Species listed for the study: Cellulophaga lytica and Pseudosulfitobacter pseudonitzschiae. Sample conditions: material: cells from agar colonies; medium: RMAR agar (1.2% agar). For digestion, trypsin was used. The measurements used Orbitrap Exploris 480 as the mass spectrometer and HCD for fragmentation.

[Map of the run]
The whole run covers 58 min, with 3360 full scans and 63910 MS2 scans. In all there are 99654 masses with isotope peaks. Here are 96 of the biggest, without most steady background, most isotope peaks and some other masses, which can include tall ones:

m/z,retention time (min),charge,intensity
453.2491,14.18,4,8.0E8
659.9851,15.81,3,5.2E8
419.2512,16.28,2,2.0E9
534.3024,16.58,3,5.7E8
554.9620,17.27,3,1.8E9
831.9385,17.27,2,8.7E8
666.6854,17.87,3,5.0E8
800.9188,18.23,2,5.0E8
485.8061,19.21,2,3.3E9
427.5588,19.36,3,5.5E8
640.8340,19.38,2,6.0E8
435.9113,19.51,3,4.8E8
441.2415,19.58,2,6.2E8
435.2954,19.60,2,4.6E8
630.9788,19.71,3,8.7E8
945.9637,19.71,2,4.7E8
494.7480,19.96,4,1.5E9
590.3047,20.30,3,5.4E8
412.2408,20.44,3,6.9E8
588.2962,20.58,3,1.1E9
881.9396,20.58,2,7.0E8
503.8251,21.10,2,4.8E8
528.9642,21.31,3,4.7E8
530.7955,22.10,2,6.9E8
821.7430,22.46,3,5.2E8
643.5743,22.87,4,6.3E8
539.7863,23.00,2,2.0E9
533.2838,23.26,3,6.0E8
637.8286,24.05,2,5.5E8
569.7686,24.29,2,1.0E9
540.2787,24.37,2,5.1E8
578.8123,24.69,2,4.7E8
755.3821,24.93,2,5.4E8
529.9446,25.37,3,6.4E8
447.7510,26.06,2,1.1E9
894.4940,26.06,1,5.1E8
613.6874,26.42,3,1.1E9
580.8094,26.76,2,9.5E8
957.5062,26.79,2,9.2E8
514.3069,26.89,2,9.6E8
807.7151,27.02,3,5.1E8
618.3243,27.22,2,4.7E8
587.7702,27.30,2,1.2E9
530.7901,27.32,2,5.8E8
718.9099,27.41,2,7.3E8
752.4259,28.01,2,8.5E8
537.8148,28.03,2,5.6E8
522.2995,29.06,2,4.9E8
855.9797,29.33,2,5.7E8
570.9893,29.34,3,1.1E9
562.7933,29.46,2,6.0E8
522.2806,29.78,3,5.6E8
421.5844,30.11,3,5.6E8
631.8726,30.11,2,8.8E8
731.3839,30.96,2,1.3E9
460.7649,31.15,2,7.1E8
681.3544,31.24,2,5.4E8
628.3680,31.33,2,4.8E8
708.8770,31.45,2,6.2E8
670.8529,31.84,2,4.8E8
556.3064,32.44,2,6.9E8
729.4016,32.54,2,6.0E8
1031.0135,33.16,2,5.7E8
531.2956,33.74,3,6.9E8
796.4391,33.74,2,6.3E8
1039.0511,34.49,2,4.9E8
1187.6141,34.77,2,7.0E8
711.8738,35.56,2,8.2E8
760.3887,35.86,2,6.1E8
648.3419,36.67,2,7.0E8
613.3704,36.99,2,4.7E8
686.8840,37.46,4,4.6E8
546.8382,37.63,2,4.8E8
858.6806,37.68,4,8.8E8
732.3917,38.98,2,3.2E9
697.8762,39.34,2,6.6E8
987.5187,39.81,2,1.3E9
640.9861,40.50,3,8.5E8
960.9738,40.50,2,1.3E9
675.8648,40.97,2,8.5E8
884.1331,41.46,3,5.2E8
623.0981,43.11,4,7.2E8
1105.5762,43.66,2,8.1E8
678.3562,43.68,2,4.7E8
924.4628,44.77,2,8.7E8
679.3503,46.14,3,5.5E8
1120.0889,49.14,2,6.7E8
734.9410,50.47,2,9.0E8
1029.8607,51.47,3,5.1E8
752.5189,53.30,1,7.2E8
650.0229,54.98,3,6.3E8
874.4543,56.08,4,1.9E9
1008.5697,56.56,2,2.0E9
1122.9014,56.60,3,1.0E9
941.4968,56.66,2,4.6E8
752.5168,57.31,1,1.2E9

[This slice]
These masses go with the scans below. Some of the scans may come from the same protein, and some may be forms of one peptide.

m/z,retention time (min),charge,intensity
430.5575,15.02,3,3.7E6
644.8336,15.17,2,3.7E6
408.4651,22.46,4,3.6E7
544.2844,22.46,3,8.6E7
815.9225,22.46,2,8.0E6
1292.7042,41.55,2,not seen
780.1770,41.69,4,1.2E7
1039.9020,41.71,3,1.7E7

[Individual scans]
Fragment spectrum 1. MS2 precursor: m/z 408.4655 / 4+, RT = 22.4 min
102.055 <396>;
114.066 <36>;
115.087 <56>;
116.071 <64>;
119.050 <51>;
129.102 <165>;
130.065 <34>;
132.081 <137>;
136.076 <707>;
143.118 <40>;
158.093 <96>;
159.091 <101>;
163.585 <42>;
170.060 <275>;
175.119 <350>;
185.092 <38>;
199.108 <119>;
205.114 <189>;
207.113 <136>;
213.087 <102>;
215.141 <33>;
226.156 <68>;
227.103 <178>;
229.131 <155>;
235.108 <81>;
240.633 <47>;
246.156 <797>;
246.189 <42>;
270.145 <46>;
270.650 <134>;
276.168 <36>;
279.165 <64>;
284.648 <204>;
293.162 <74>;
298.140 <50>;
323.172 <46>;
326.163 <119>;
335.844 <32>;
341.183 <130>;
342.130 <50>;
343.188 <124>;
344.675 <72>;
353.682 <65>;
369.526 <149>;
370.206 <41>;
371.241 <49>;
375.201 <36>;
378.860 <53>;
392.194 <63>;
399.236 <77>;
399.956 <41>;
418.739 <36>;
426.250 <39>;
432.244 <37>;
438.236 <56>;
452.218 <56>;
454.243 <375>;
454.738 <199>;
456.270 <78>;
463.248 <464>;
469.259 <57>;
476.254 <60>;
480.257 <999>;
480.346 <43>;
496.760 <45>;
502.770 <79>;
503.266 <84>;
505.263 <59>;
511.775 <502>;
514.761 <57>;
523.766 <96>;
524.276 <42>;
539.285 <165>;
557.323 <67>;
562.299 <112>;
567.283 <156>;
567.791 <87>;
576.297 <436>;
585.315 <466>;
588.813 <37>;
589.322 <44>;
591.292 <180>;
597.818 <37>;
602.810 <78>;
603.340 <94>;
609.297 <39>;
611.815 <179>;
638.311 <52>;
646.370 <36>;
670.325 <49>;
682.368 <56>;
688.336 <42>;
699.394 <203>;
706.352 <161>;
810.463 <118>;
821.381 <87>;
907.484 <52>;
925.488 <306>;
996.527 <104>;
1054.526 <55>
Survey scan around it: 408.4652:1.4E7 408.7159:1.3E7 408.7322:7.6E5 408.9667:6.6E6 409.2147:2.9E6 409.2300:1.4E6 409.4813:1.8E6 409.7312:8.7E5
Best candidate: WRLEPKDPEAYAR
Confidence in the match: 0.99
From: Zinc-dependent metalloprotease (Celly_1656, F0RAS4)
Assignments: 102.055 [Imm-E]; 136.076 [Imm-Y]; 158.093 [y1-NH3]; 159.091 [Imm-W]; 163.585 [b2-NH3(2+)]; 175.119 [y1]; 185.092 [int(DP-CO)]; 199.108 [int(EP-CO)]; 205.114 [y3(2+)]; 207.113 [int(AY-CO)]; 213.087 [int(DP)]; 226.156 [int(PK)]; 227.103 [int(EP)]; 229.131 [y2-NH3]; 235.108 [int(AY)]; 240.633 [y4(2+)]; 246.156 [y2]; 284.648 [b4-NH3(2+)]; 293.162 [b4(2+)]; 298.140 [int(PEA)]; 326.163 [b2-NH3]; 341.183 [int(PKD)]; 342.130 [int(DPE)]; 343.188 [b2]; 344.675 [y6-H2O(2+)]; 353.682 [y6(2+)]; 392.194 [y3-NH3]; 399.236 [int(RLE)]; 438.236 [int(PKDP)]; 454.243 [b7-H2O(2+)]; 454.738 [b7-NH3(2+)]; 456.270 [b3]; 463.248 [b7(2+)]; 480.257 [y4]; 502.770 [b8-H2O(2+)]; 503.266 [b8-NH3(2+)]; 511.775 [b8(2+)]; 514.761 [y9-H2O(2+)]; 523.766 [y9(2+)]; 557.323 [a4]; 576.297 [b9(2+)]; 585.315 [b4]; 591.292 [y5-H2O]; 602.810 [b10-H2O(2+)]; 609.297 [y5]; 611.815 [b10(2+)]; 638.311 [int(PKDPEA)]; 682.368 [b5]; 688.336 [y6-H2O]; 706.352 [y6]; 810.463 [b6]; 821.381 [y7]; 907.484 [b7-H2O]; 925.488 [b7]

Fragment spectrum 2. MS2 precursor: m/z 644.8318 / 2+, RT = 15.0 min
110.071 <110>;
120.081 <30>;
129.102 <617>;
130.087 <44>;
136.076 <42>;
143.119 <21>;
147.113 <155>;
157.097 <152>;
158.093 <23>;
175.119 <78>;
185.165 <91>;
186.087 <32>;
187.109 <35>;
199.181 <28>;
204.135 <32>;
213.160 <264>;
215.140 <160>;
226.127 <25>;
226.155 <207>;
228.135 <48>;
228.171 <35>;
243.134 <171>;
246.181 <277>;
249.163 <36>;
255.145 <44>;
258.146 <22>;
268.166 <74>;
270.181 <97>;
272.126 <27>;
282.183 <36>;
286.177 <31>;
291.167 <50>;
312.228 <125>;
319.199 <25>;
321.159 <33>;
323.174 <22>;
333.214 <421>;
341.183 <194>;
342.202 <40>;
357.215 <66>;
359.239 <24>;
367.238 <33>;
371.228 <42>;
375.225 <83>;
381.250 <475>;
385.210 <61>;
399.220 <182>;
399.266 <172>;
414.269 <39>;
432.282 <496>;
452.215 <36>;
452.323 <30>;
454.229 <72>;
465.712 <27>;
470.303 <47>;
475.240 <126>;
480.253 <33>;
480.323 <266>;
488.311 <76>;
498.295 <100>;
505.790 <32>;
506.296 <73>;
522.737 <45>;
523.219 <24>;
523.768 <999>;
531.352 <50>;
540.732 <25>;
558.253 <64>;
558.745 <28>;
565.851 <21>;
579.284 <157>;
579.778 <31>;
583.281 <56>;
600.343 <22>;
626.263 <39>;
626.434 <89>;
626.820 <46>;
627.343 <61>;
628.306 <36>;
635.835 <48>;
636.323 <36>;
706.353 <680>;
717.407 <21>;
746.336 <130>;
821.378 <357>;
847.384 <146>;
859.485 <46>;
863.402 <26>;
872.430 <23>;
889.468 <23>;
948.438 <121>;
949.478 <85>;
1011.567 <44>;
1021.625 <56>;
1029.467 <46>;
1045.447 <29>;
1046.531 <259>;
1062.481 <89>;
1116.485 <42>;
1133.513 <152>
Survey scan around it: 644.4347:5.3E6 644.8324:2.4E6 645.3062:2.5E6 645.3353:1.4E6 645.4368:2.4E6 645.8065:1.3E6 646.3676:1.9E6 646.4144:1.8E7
Relative to scan 1, this peptide measures about 342.18 Da lighter. Recurring here: that scan's y1, y4, y6, y7 and y9(2+). Shifted by that mass: that scan's b4 to 243.134 (b2 here).
Best candidate: LEPKDPEAYAR
Confidence in the match: 0.90
From: Zinc-dependent metalloprotease (Celly_1656, F0RAS4)
Assignments: 136.076 [Imm-Y]; 158.093 [y1-NH3]; 175.119 [y1]; 215.140 [a2]; 243.134 [b2]; 341.183 [int(PKD)]; 475.240 [y8(2+)]; 480.253 [y4]; 523.768 [y9(2+)]; 579.284 [y10-H2O(2+)]; 579.778 [y10-NH3(2+)]; 636.323 [parent-NH3(2+)]; 706.353 [y6]; 821.378 [y7]; 949.478 [y8]; 1046.531 [y9]
Probably mixed in: GVANTTYEYSGK/2 at m/z 645.30, with 147.113 [y1]; 157.097 [b2]; 204.135 [y2]; 228.135 [b3]; 291.167 [y3]; 454.229 [y4]; 746.336 [y6]; 847.384 [y7]; 1062.481 [y9]; 1133.513 [y10]

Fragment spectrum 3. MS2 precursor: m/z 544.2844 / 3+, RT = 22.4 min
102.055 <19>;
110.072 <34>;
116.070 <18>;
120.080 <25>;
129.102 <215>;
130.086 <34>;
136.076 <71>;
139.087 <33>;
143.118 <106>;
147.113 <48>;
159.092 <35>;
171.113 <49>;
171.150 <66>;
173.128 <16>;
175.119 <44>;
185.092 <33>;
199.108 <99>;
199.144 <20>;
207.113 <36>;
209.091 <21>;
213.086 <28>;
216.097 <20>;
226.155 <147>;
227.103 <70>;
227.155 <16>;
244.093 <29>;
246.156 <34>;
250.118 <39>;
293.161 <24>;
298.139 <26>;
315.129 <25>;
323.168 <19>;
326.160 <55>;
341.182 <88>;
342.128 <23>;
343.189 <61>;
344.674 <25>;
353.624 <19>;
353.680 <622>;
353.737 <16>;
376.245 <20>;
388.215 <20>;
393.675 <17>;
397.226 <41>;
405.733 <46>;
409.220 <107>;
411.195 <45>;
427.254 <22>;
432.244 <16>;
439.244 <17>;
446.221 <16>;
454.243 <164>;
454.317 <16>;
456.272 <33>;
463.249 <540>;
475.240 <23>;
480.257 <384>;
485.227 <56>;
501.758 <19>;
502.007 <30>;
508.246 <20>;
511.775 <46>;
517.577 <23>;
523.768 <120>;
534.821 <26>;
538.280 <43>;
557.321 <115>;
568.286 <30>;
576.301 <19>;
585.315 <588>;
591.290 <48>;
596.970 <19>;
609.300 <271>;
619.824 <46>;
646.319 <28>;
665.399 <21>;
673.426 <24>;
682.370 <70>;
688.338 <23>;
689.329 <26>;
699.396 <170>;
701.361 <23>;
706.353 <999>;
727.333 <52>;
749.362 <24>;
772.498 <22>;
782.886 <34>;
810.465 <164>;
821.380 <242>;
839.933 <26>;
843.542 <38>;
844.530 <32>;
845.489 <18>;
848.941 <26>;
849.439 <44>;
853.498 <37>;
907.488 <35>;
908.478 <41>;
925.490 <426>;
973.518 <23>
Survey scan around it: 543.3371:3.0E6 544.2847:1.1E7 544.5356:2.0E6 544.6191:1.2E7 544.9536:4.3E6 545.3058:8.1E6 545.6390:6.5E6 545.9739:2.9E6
The same neutral mass as scan 1, at another charge and at about the same time. Recurring here: that scan's y1, y2, y4, y5, y6, y6(2+), y7 and y9(2+).
Best candidate: WRLEPKDPEAYAR
Confidence in the match: 0.99
From: Zinc-dependent metalloprotease (Celly_1656, F0RAS4)
Assignments: 102.055 [Imm-E]; 136.076 [Imm-Y]; 159.092 [Imm-W]; 175.119 [y1]; 185.092 [int(DP-CO)]; 199.108 [int(EP-CO)]; 209.091 [int(EP-H2O)]; 213.086 [int(DP)]; 226.155 [int(PK)]; 227.103 [int(EP)]; 246.156 [y2]; 293.161 [b4(2+)]; 298.139 [int(PEA)]; 326.160 [b2-NH3]; 341.182 [int(PKD)]; 342.128 [int(DPE)]; 343.189 [b2]; 344.674 [y6-H2O(2+)]; 353.680 [y6(2+)]; 397.226 [b6-NH3(2+)]; 405.733 [b6(2+)]; 409.220 [y3]; 411.195 [y7(2+)]; 439.244 [b3-NH3]; 454.243 [b7-H2O(2+)]; 456.272 [b3]; 463.249 [b7(2+)]; 475.240 [y8(2+)]; 480.257 [y4]; 511.775 [b8(2+)]; 523.768 [y9(2+)]; 538.280 [parent-H2O(3+)]; 557.321 [a4]; 568.286 [b4-NH3]; 576.301 [b9(2+)]; 585.315 [b4]; 591.290 [y5-H2O]; 609.300 [y5]; 682.370 [b5]; 688.338 [y6-H2O]; 689.329 [y6-NH3]; 706.353 [y6]; 810.465 [b6]; 821.380 [y7]; 907.488 [b7-H2O]; 925.490 [b7]

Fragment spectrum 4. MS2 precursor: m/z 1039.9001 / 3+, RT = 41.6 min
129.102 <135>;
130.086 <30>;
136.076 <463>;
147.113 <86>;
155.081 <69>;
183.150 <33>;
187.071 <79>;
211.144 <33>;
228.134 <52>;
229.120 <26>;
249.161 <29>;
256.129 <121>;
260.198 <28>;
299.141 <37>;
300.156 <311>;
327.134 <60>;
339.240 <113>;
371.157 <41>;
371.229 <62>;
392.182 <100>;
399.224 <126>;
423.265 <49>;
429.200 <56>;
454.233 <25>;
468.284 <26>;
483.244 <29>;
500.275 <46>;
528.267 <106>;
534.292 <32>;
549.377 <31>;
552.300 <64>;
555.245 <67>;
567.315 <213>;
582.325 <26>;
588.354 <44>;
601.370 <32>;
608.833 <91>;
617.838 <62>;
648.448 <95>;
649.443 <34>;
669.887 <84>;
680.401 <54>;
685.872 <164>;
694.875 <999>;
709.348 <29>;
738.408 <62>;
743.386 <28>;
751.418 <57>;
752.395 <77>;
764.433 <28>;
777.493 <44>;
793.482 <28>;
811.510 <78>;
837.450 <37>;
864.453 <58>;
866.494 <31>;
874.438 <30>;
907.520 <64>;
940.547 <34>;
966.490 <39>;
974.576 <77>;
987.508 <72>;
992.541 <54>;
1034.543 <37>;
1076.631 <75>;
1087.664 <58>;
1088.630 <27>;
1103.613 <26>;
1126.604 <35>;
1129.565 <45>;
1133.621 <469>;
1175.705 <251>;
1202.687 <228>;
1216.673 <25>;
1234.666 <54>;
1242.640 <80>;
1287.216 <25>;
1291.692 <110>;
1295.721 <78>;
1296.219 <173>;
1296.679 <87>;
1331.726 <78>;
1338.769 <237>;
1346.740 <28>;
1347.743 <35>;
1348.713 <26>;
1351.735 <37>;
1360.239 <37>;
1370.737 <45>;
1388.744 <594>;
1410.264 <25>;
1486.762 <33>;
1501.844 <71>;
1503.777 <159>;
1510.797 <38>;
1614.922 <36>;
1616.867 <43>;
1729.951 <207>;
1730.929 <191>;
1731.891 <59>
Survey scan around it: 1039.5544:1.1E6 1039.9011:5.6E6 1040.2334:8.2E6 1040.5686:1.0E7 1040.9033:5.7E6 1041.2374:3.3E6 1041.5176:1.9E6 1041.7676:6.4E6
Best candidate: GELVEPIKPIVYYLDPGTPENLKEYIK
Confidence in the match: 0.99
From: Zinc-dependent metalloprotease (Celly_1656, F0RAS4)
Assignments: 129.102 [y1-H2O]; 130.086 [y1-NH3]; 136.076 [Imm-Y]; 147.113 [y1]; 155.081 [int(PG)]; 183.150 [int(PI-CO)]; 187.071 [b2]; 211.144 [int(PI)]; 228.134 [int(NL)]; 229.120 [int(VE)]; 256.129 [int(PGT)]; 260.198 [y2]; 299.141 [int(YY-CO)]; 300.156 [b3]; 327.134 [int(YY)]; 339.240 [int(PIK)]; 371.157 [int(DPGT)]; 371.229 [a4]; 392.182 [int(YLD)]; 399.224 [b4]; 423.265 [y3]; 454.233 [int(PENL)]; 468.284 [int(EPIK)]; 500.275 [a5]; 528.267 [b5]; 534.292 [y4-H2O]; 549.377 [int(PIKPI)]; 552.300 [y4]; 555.245 [int(YYLD)]; 567.315 [y9(2+)]; 582.325 [int(PENLK)]; 588.354 [b11(2+)]; 608.833 [y10-H2O(2+)]; 617.838 [y10(2+)]; 648.448 [int(PIKPIV)]; 669.887 [b12(2+)]; 680.401 [y5]; 685.872 [y12-H2O(2+)]; 694.875 [y12(2+)]; 738.408 [b7]; 743.386 [y13-H2O(2+)]; 751.418 [b13(2+)]; 752.395 [y13(2+)]; 793.482 [y6]; 866.494 [b8]; 907.520 [y7]; 1076.631 [b10]; 1126.604 [y19(2+)]; 1133.621 [y9]; 1175.705 [b11]; 1216.673 [y10-H2O]; 1234.666 [y10]; 1287.216 [y22-NH3(2+)]; 1291.692 [y11]; 1295.721 [y22(2+)]; 1296.219 [y22(2+) iso1]; 1338.769 [b12]; 1351.735 [y23-NH3(2+)]; 1360.239 [y23(2+)]; 1370.737 [y12-H2O]; 1388.744 [y12]; 1486.762 [y13-NH3]; 1501.844 [b13]; 1503.777 [y13]; 1614.922 [b14]; 1616.867 [y14]; 1729.951 [b15]

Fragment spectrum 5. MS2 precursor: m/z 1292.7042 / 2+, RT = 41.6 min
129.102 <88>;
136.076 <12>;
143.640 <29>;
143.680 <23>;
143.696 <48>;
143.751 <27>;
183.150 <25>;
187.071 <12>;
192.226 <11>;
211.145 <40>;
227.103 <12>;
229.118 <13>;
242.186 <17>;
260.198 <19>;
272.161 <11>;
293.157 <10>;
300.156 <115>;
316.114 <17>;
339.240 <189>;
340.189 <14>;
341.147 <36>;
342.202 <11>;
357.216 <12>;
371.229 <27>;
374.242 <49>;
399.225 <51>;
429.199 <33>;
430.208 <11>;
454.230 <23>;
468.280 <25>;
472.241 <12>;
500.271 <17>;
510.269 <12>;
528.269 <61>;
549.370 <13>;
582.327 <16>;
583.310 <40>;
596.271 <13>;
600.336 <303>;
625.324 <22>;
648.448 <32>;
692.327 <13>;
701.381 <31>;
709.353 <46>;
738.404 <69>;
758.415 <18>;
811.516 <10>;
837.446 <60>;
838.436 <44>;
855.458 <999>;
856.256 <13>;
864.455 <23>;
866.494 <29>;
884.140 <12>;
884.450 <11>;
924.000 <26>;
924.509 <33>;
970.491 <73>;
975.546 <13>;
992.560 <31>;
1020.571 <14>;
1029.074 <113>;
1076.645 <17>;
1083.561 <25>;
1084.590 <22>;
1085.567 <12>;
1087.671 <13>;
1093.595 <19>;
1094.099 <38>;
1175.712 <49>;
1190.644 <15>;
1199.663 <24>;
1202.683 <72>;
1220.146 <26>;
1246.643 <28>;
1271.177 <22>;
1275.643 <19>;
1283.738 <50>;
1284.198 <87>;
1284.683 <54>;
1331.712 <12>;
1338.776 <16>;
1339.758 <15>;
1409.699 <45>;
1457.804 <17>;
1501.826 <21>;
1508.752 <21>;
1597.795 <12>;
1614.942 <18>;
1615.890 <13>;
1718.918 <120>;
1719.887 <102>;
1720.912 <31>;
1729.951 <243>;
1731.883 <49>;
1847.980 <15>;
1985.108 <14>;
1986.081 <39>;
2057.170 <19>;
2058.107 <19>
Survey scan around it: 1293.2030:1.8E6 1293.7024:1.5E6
Relative to scan 4, the neutral mass is about 533.28 Da lighter. Shared peaks include that scan's b8, b10, b11, b12, b13, b14, b15 and y2. Shifted by that mass: that scan's y7 to 374.242 (y3 here), y9 to 600.336 (y5 here), y10 to 701.381 (y6 here), y11 to 758.415 (y7 here), y12 to 855.458 (y8 here).
Best candidate: GELVEPIKPIVYYLDPGTPENLK
Confidence in the match: 0.99
From: Zinc-dependent metalloprotease (Celly_1656, F0RAS4)
Assignments: 129.102 [y1-H2O]; 136.076 [Imm-Y]; 183.150 [int(PI-CO)]; 187.071 [b2]; 211.145 [int(PI)]; 227.103 [int(EP)]; 229.118 [int(VE)]; 242.186 [y2-H2O]; 260.198 [y2]; 272.161 [a3]; 300.156 [b3]; 339.240 [int(PIK)]; 340.189 [int(EPI)]; 341.147 [int(PEN)]; 342.202 [int(ELV)]; 357.216 [y3-NH3]; 371.229 [a4]; 374.242 [y3]; 399.225 [b4]; 454.230 [int(PENL)]; 468.280 [int(EPIK)]; 500.271 [a5]; 528.269 [b5]; 582.327 [y5-H2O]; 583.310 [y5-NH3]; 596.271 [int(PGTPEN)]; 600.336 [y5]; 625.324 [b6]; 648.448 [int(PIKPIV)]; 701.381 [y6]; 738.404 [b7]; 758.415 [y7]; 837.446 [y8-H2O]; 838.436 [y8-NH3]; 855.458 [y8]; 866.494 [b8]; 924.000 [y16(2+)]; 924.509 [y16(2+) iso1]; 970.491 [y9]; 1020.571 [y18-NH3(2+)]; 1029.074 [y18(2+)]; 1076.645 [b10]; 1083.561 [y10]; 1084.590 [y19-H2O(2+)]; 1093.595 [y19(2+)]; 1094.099 [y19(2+) iso1]; 1175.712 [b11]; 1190.644 [y21-H2O(2+)]; 1199.663 [y21(2+)]; 1246.643 [y11]; 1284.198 [parent-NH3(2+)]; 1338.776 [b12]; 1409.699 [y12]; 1501.826 [b13]; 1508.752 [y13]; 1614.942 [b14]; 1718.918 [y15]; 1729.951 [b15]; 2057.170 [y18]

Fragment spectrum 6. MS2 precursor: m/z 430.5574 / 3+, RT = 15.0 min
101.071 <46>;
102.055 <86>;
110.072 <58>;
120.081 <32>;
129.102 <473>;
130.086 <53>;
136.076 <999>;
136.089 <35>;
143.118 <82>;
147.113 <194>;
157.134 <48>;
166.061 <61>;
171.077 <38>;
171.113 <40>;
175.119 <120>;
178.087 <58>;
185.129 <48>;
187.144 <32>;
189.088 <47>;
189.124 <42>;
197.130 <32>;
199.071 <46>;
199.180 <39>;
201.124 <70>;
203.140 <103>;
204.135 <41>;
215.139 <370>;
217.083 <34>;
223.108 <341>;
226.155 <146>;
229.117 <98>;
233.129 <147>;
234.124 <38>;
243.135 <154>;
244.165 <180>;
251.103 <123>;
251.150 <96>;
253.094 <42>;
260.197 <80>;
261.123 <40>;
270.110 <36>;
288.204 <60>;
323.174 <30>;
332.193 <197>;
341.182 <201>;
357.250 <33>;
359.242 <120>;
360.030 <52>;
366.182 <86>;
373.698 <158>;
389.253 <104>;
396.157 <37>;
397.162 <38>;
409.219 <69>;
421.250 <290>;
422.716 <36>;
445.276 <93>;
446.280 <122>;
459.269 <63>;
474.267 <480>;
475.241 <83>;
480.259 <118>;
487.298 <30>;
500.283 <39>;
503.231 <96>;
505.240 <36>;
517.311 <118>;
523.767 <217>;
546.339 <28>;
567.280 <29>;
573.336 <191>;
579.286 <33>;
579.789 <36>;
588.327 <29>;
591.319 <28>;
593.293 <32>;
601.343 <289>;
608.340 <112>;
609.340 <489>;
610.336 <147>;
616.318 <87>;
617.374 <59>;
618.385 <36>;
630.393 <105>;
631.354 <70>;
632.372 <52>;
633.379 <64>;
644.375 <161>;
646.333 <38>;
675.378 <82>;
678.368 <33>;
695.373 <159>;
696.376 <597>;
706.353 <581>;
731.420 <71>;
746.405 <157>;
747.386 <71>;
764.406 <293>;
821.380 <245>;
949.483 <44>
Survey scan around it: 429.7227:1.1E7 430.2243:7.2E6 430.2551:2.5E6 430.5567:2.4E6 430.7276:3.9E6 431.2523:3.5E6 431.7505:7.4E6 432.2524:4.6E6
Best candidate: LEPKDPEAYAR at M+1
Confidence in the match: 0.99
From: Zinc-dependent metalloprotease (Celly_1656, F0RAS4)
Assignments: 102.055 [Imm-E]; 136.076 [Imm-Y]; 175.119 [y1]; 215.139 [a2]; 243.135 [b2]; 341.182 [int(PKD)]; 409.219 [y3]; 475.241 [y8(2+)]; 480.259 [y4]; 523.767 [y9(2+)]; 567.280 [int(PKDPE)]; 579.286 [y10-H2O(2+)]; 579.789 [y10-H2O(2+) iso1]; 706.353 [y6]; 821.380 [y7]; 949.483 [y8]

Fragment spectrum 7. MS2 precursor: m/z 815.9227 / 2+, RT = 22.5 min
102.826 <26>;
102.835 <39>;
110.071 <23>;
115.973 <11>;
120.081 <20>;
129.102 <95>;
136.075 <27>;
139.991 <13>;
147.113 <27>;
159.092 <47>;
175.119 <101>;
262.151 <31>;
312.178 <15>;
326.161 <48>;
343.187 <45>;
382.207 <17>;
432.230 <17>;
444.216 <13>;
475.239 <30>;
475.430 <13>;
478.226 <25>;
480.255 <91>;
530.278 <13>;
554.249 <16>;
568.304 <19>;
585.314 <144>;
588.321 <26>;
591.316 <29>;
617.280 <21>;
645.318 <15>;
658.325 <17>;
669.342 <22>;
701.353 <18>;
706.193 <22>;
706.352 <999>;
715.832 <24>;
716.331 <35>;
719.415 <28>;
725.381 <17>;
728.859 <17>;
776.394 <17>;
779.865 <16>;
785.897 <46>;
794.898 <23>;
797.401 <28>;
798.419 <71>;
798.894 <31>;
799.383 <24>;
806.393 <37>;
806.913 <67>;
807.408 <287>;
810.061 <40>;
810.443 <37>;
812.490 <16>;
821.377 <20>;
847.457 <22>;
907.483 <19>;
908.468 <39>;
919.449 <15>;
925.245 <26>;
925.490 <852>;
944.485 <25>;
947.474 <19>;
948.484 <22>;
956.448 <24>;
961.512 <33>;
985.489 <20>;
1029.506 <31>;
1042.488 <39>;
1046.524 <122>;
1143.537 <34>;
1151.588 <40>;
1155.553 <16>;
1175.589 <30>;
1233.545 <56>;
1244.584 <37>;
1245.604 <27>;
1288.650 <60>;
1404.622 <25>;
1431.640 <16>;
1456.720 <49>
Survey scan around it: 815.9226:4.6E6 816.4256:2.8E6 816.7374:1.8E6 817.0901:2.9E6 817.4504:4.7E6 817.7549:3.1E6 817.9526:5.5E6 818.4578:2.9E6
The same neutral mass as scan 3, at another charge and at about the same time. Shared peaks include scan 3's b2, b4, b7, y1, y4, y6, y7 and y8(2+).
Best candidate: WRLEPKDPEAYAR
Confidence in the match: 0.99
From: Zinc-dependent metalloprotease (Celly_1656, F0RAS4)
Assignments: 136.075 [Imm-Y]; 159.092 [Imm-W]; 175.119 [y1]; 326.161 [b2-NH3]; 343.187 [b2]; 475.239 [y8(2+)]; 480.255 [y4]; 585.314 [b4]; 706.352 [y6]; 728.859 [b12(2+)]; 806.913 [parent-H2O(2+)]; 807.408 [parent-NH3(2+)]; 821.377 [y7]; 907.483 [b7-H2O]; 908.468 [b7-NH3]; 925.490 [b7]; 1029.506 [y9-NH3]; 1046.524 [y9]; 1151.588 [b9]; 1288.650 [y11]; 1456.720 [b12]

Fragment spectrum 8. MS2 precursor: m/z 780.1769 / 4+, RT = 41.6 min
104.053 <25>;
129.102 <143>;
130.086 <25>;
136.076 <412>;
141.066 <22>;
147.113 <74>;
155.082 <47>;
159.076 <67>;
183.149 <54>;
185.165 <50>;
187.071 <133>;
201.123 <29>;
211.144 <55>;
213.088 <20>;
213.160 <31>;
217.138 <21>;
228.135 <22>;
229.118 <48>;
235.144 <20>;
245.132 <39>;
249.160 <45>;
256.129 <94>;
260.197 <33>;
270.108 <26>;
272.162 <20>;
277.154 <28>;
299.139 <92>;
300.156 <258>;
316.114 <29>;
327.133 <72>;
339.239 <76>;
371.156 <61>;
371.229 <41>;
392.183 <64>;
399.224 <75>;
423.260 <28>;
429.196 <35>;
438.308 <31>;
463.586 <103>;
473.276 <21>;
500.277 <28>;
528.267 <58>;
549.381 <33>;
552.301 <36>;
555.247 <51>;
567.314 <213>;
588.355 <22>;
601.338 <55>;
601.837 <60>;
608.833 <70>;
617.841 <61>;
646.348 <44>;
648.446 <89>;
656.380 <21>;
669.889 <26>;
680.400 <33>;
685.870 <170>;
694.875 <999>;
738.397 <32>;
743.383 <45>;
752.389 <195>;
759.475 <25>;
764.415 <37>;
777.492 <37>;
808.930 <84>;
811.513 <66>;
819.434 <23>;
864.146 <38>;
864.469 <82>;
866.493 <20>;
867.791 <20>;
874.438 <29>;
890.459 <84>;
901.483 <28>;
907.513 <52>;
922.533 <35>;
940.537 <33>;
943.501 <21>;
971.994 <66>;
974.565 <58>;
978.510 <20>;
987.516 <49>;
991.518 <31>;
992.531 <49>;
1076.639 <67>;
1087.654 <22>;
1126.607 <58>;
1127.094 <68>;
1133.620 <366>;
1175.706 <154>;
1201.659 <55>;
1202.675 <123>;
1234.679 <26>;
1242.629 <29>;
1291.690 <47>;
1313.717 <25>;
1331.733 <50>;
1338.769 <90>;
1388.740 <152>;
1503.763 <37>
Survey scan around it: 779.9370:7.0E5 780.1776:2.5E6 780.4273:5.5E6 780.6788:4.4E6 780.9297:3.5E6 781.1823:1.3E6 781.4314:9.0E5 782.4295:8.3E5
The same neutral mass as scan 4, in a different charge state and at about the same time. Shared peaks include that scan's y9(2+), y10, y10(2+), y11, y12, y12(2+), y13 and y13(2+).
Best candidate: GELVEPIKPIVYYLDPGTPENLKEYIK
Confidence in the match: 0.99
From: Zinc-dependent metalloprotease (Celly_1656, F0RAS4)
Assignments: 129.102 [y1-H2O]; 130.086 [y1-NH3]; 136.076 [Imm-Y]; 147.113 [y1]; 155.082 [int(PG)]; 159.076 [a2]; 183.149 [int(PI-CO)]; 185.165 [int(LV-CO)]; 187.071 [b2]; 201.123 [int(VE-CO)]; 211.144 [int(PI)]; 213.088 [int(DP)]; 213.160 [int(LV)]; 228.135 [int(NL)]; 229.118 [int(VE)]; 249.160 [int(YL-CO)]; 256.129 [int(PGT)]; 260.197 [y2]; 270.108 [int(DPG)]; 272.162 [a3]; 277.154 [int(YL)]; 299.139 [int(YY-CO)]; 300.156 [b3]; 327.133 [int(YY)]; 339.239 [int(PIK)]; 371.156 [int(DPGT)]; 371.229 [a4]; 392.183 [int(YLD)]; 399.224 [b4]; 423.260 [y3]; 438.308 [int(KPIV)]; 463.586 [y12(3+)]; 473.276 [b9-H2O(2+)]; 528.267 [b5]; 552.301 [y4]; 555.247 [int(YYLD)]; 567.314 [y9(2+)]; 588.355 [b11(2+)]; 608.833 [y10-H2O(2+)]; 617.841 [y10(2+)]; 646.348 [y11(2+)]; 648.446 [int(PIKPIV)]; 669.889 [b12(2+)]; 680.400 [y5]; 685.870 [y12-H2O(2+)]; 694.875 [y12(2+)]; 738.397 [b7]; 743.383 [y13-H2O(2+)]; 752.389 [y13(2+)]; 808.930 [y14(2+)]; 864.146 [y22(3+)]; 866.493 [b8]; 890.459 [y15(2+)]; 971.994 [y16(2+)]; 1076.639 [b10]; 1133.620 [y9]; 1175.706 [b11]; 1234.679 [y10]; 1291.690 [y11]; 1338.769 [b12]; 1388.740 [y12]; 1503.763 [y13]

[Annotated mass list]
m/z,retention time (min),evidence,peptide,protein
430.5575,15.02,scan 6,LEPKDPEAYAR at M+1,Zinc-dependent metalloprotease (F0RAS4)
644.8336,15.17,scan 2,LEPKDPEAYAR,Zinc-dependent metalloprotease (F0RAS4)
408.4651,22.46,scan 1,WRLEPKDPEAYAR,Zinc-dependent metalloprotease (F0RAS4)
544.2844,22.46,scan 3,WRLEPKDPEAYAR,Zinc-dependent metalloprotease (F0RAS4)
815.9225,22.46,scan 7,WRLEPKDPEAYAR,Zinc-dependent metalloprotease (F0RAS4)
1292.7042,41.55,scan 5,GELVEPIKPIVYYLDPGTPENLK,Zinc-dependent metalloprotease (F0RAS4)
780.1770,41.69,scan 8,GELVEPIKPIVYYLDPGTPENLKEYIK,Zinc-dependent metalloprotease (F0RAS4)
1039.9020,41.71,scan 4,GELVEPIKPIVYYLDPGTPENLKEYIK,Zinc-dependent metalloprotease (F0RAS4)

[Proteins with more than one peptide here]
- Scans 1, 2, 3, 4, 5, 6, 7 and 8: 4 peptides of Zinc-dependent metalloprotease (Celly_1656, F0RAS4). These scans cover residues 290-329 of its 818 residues.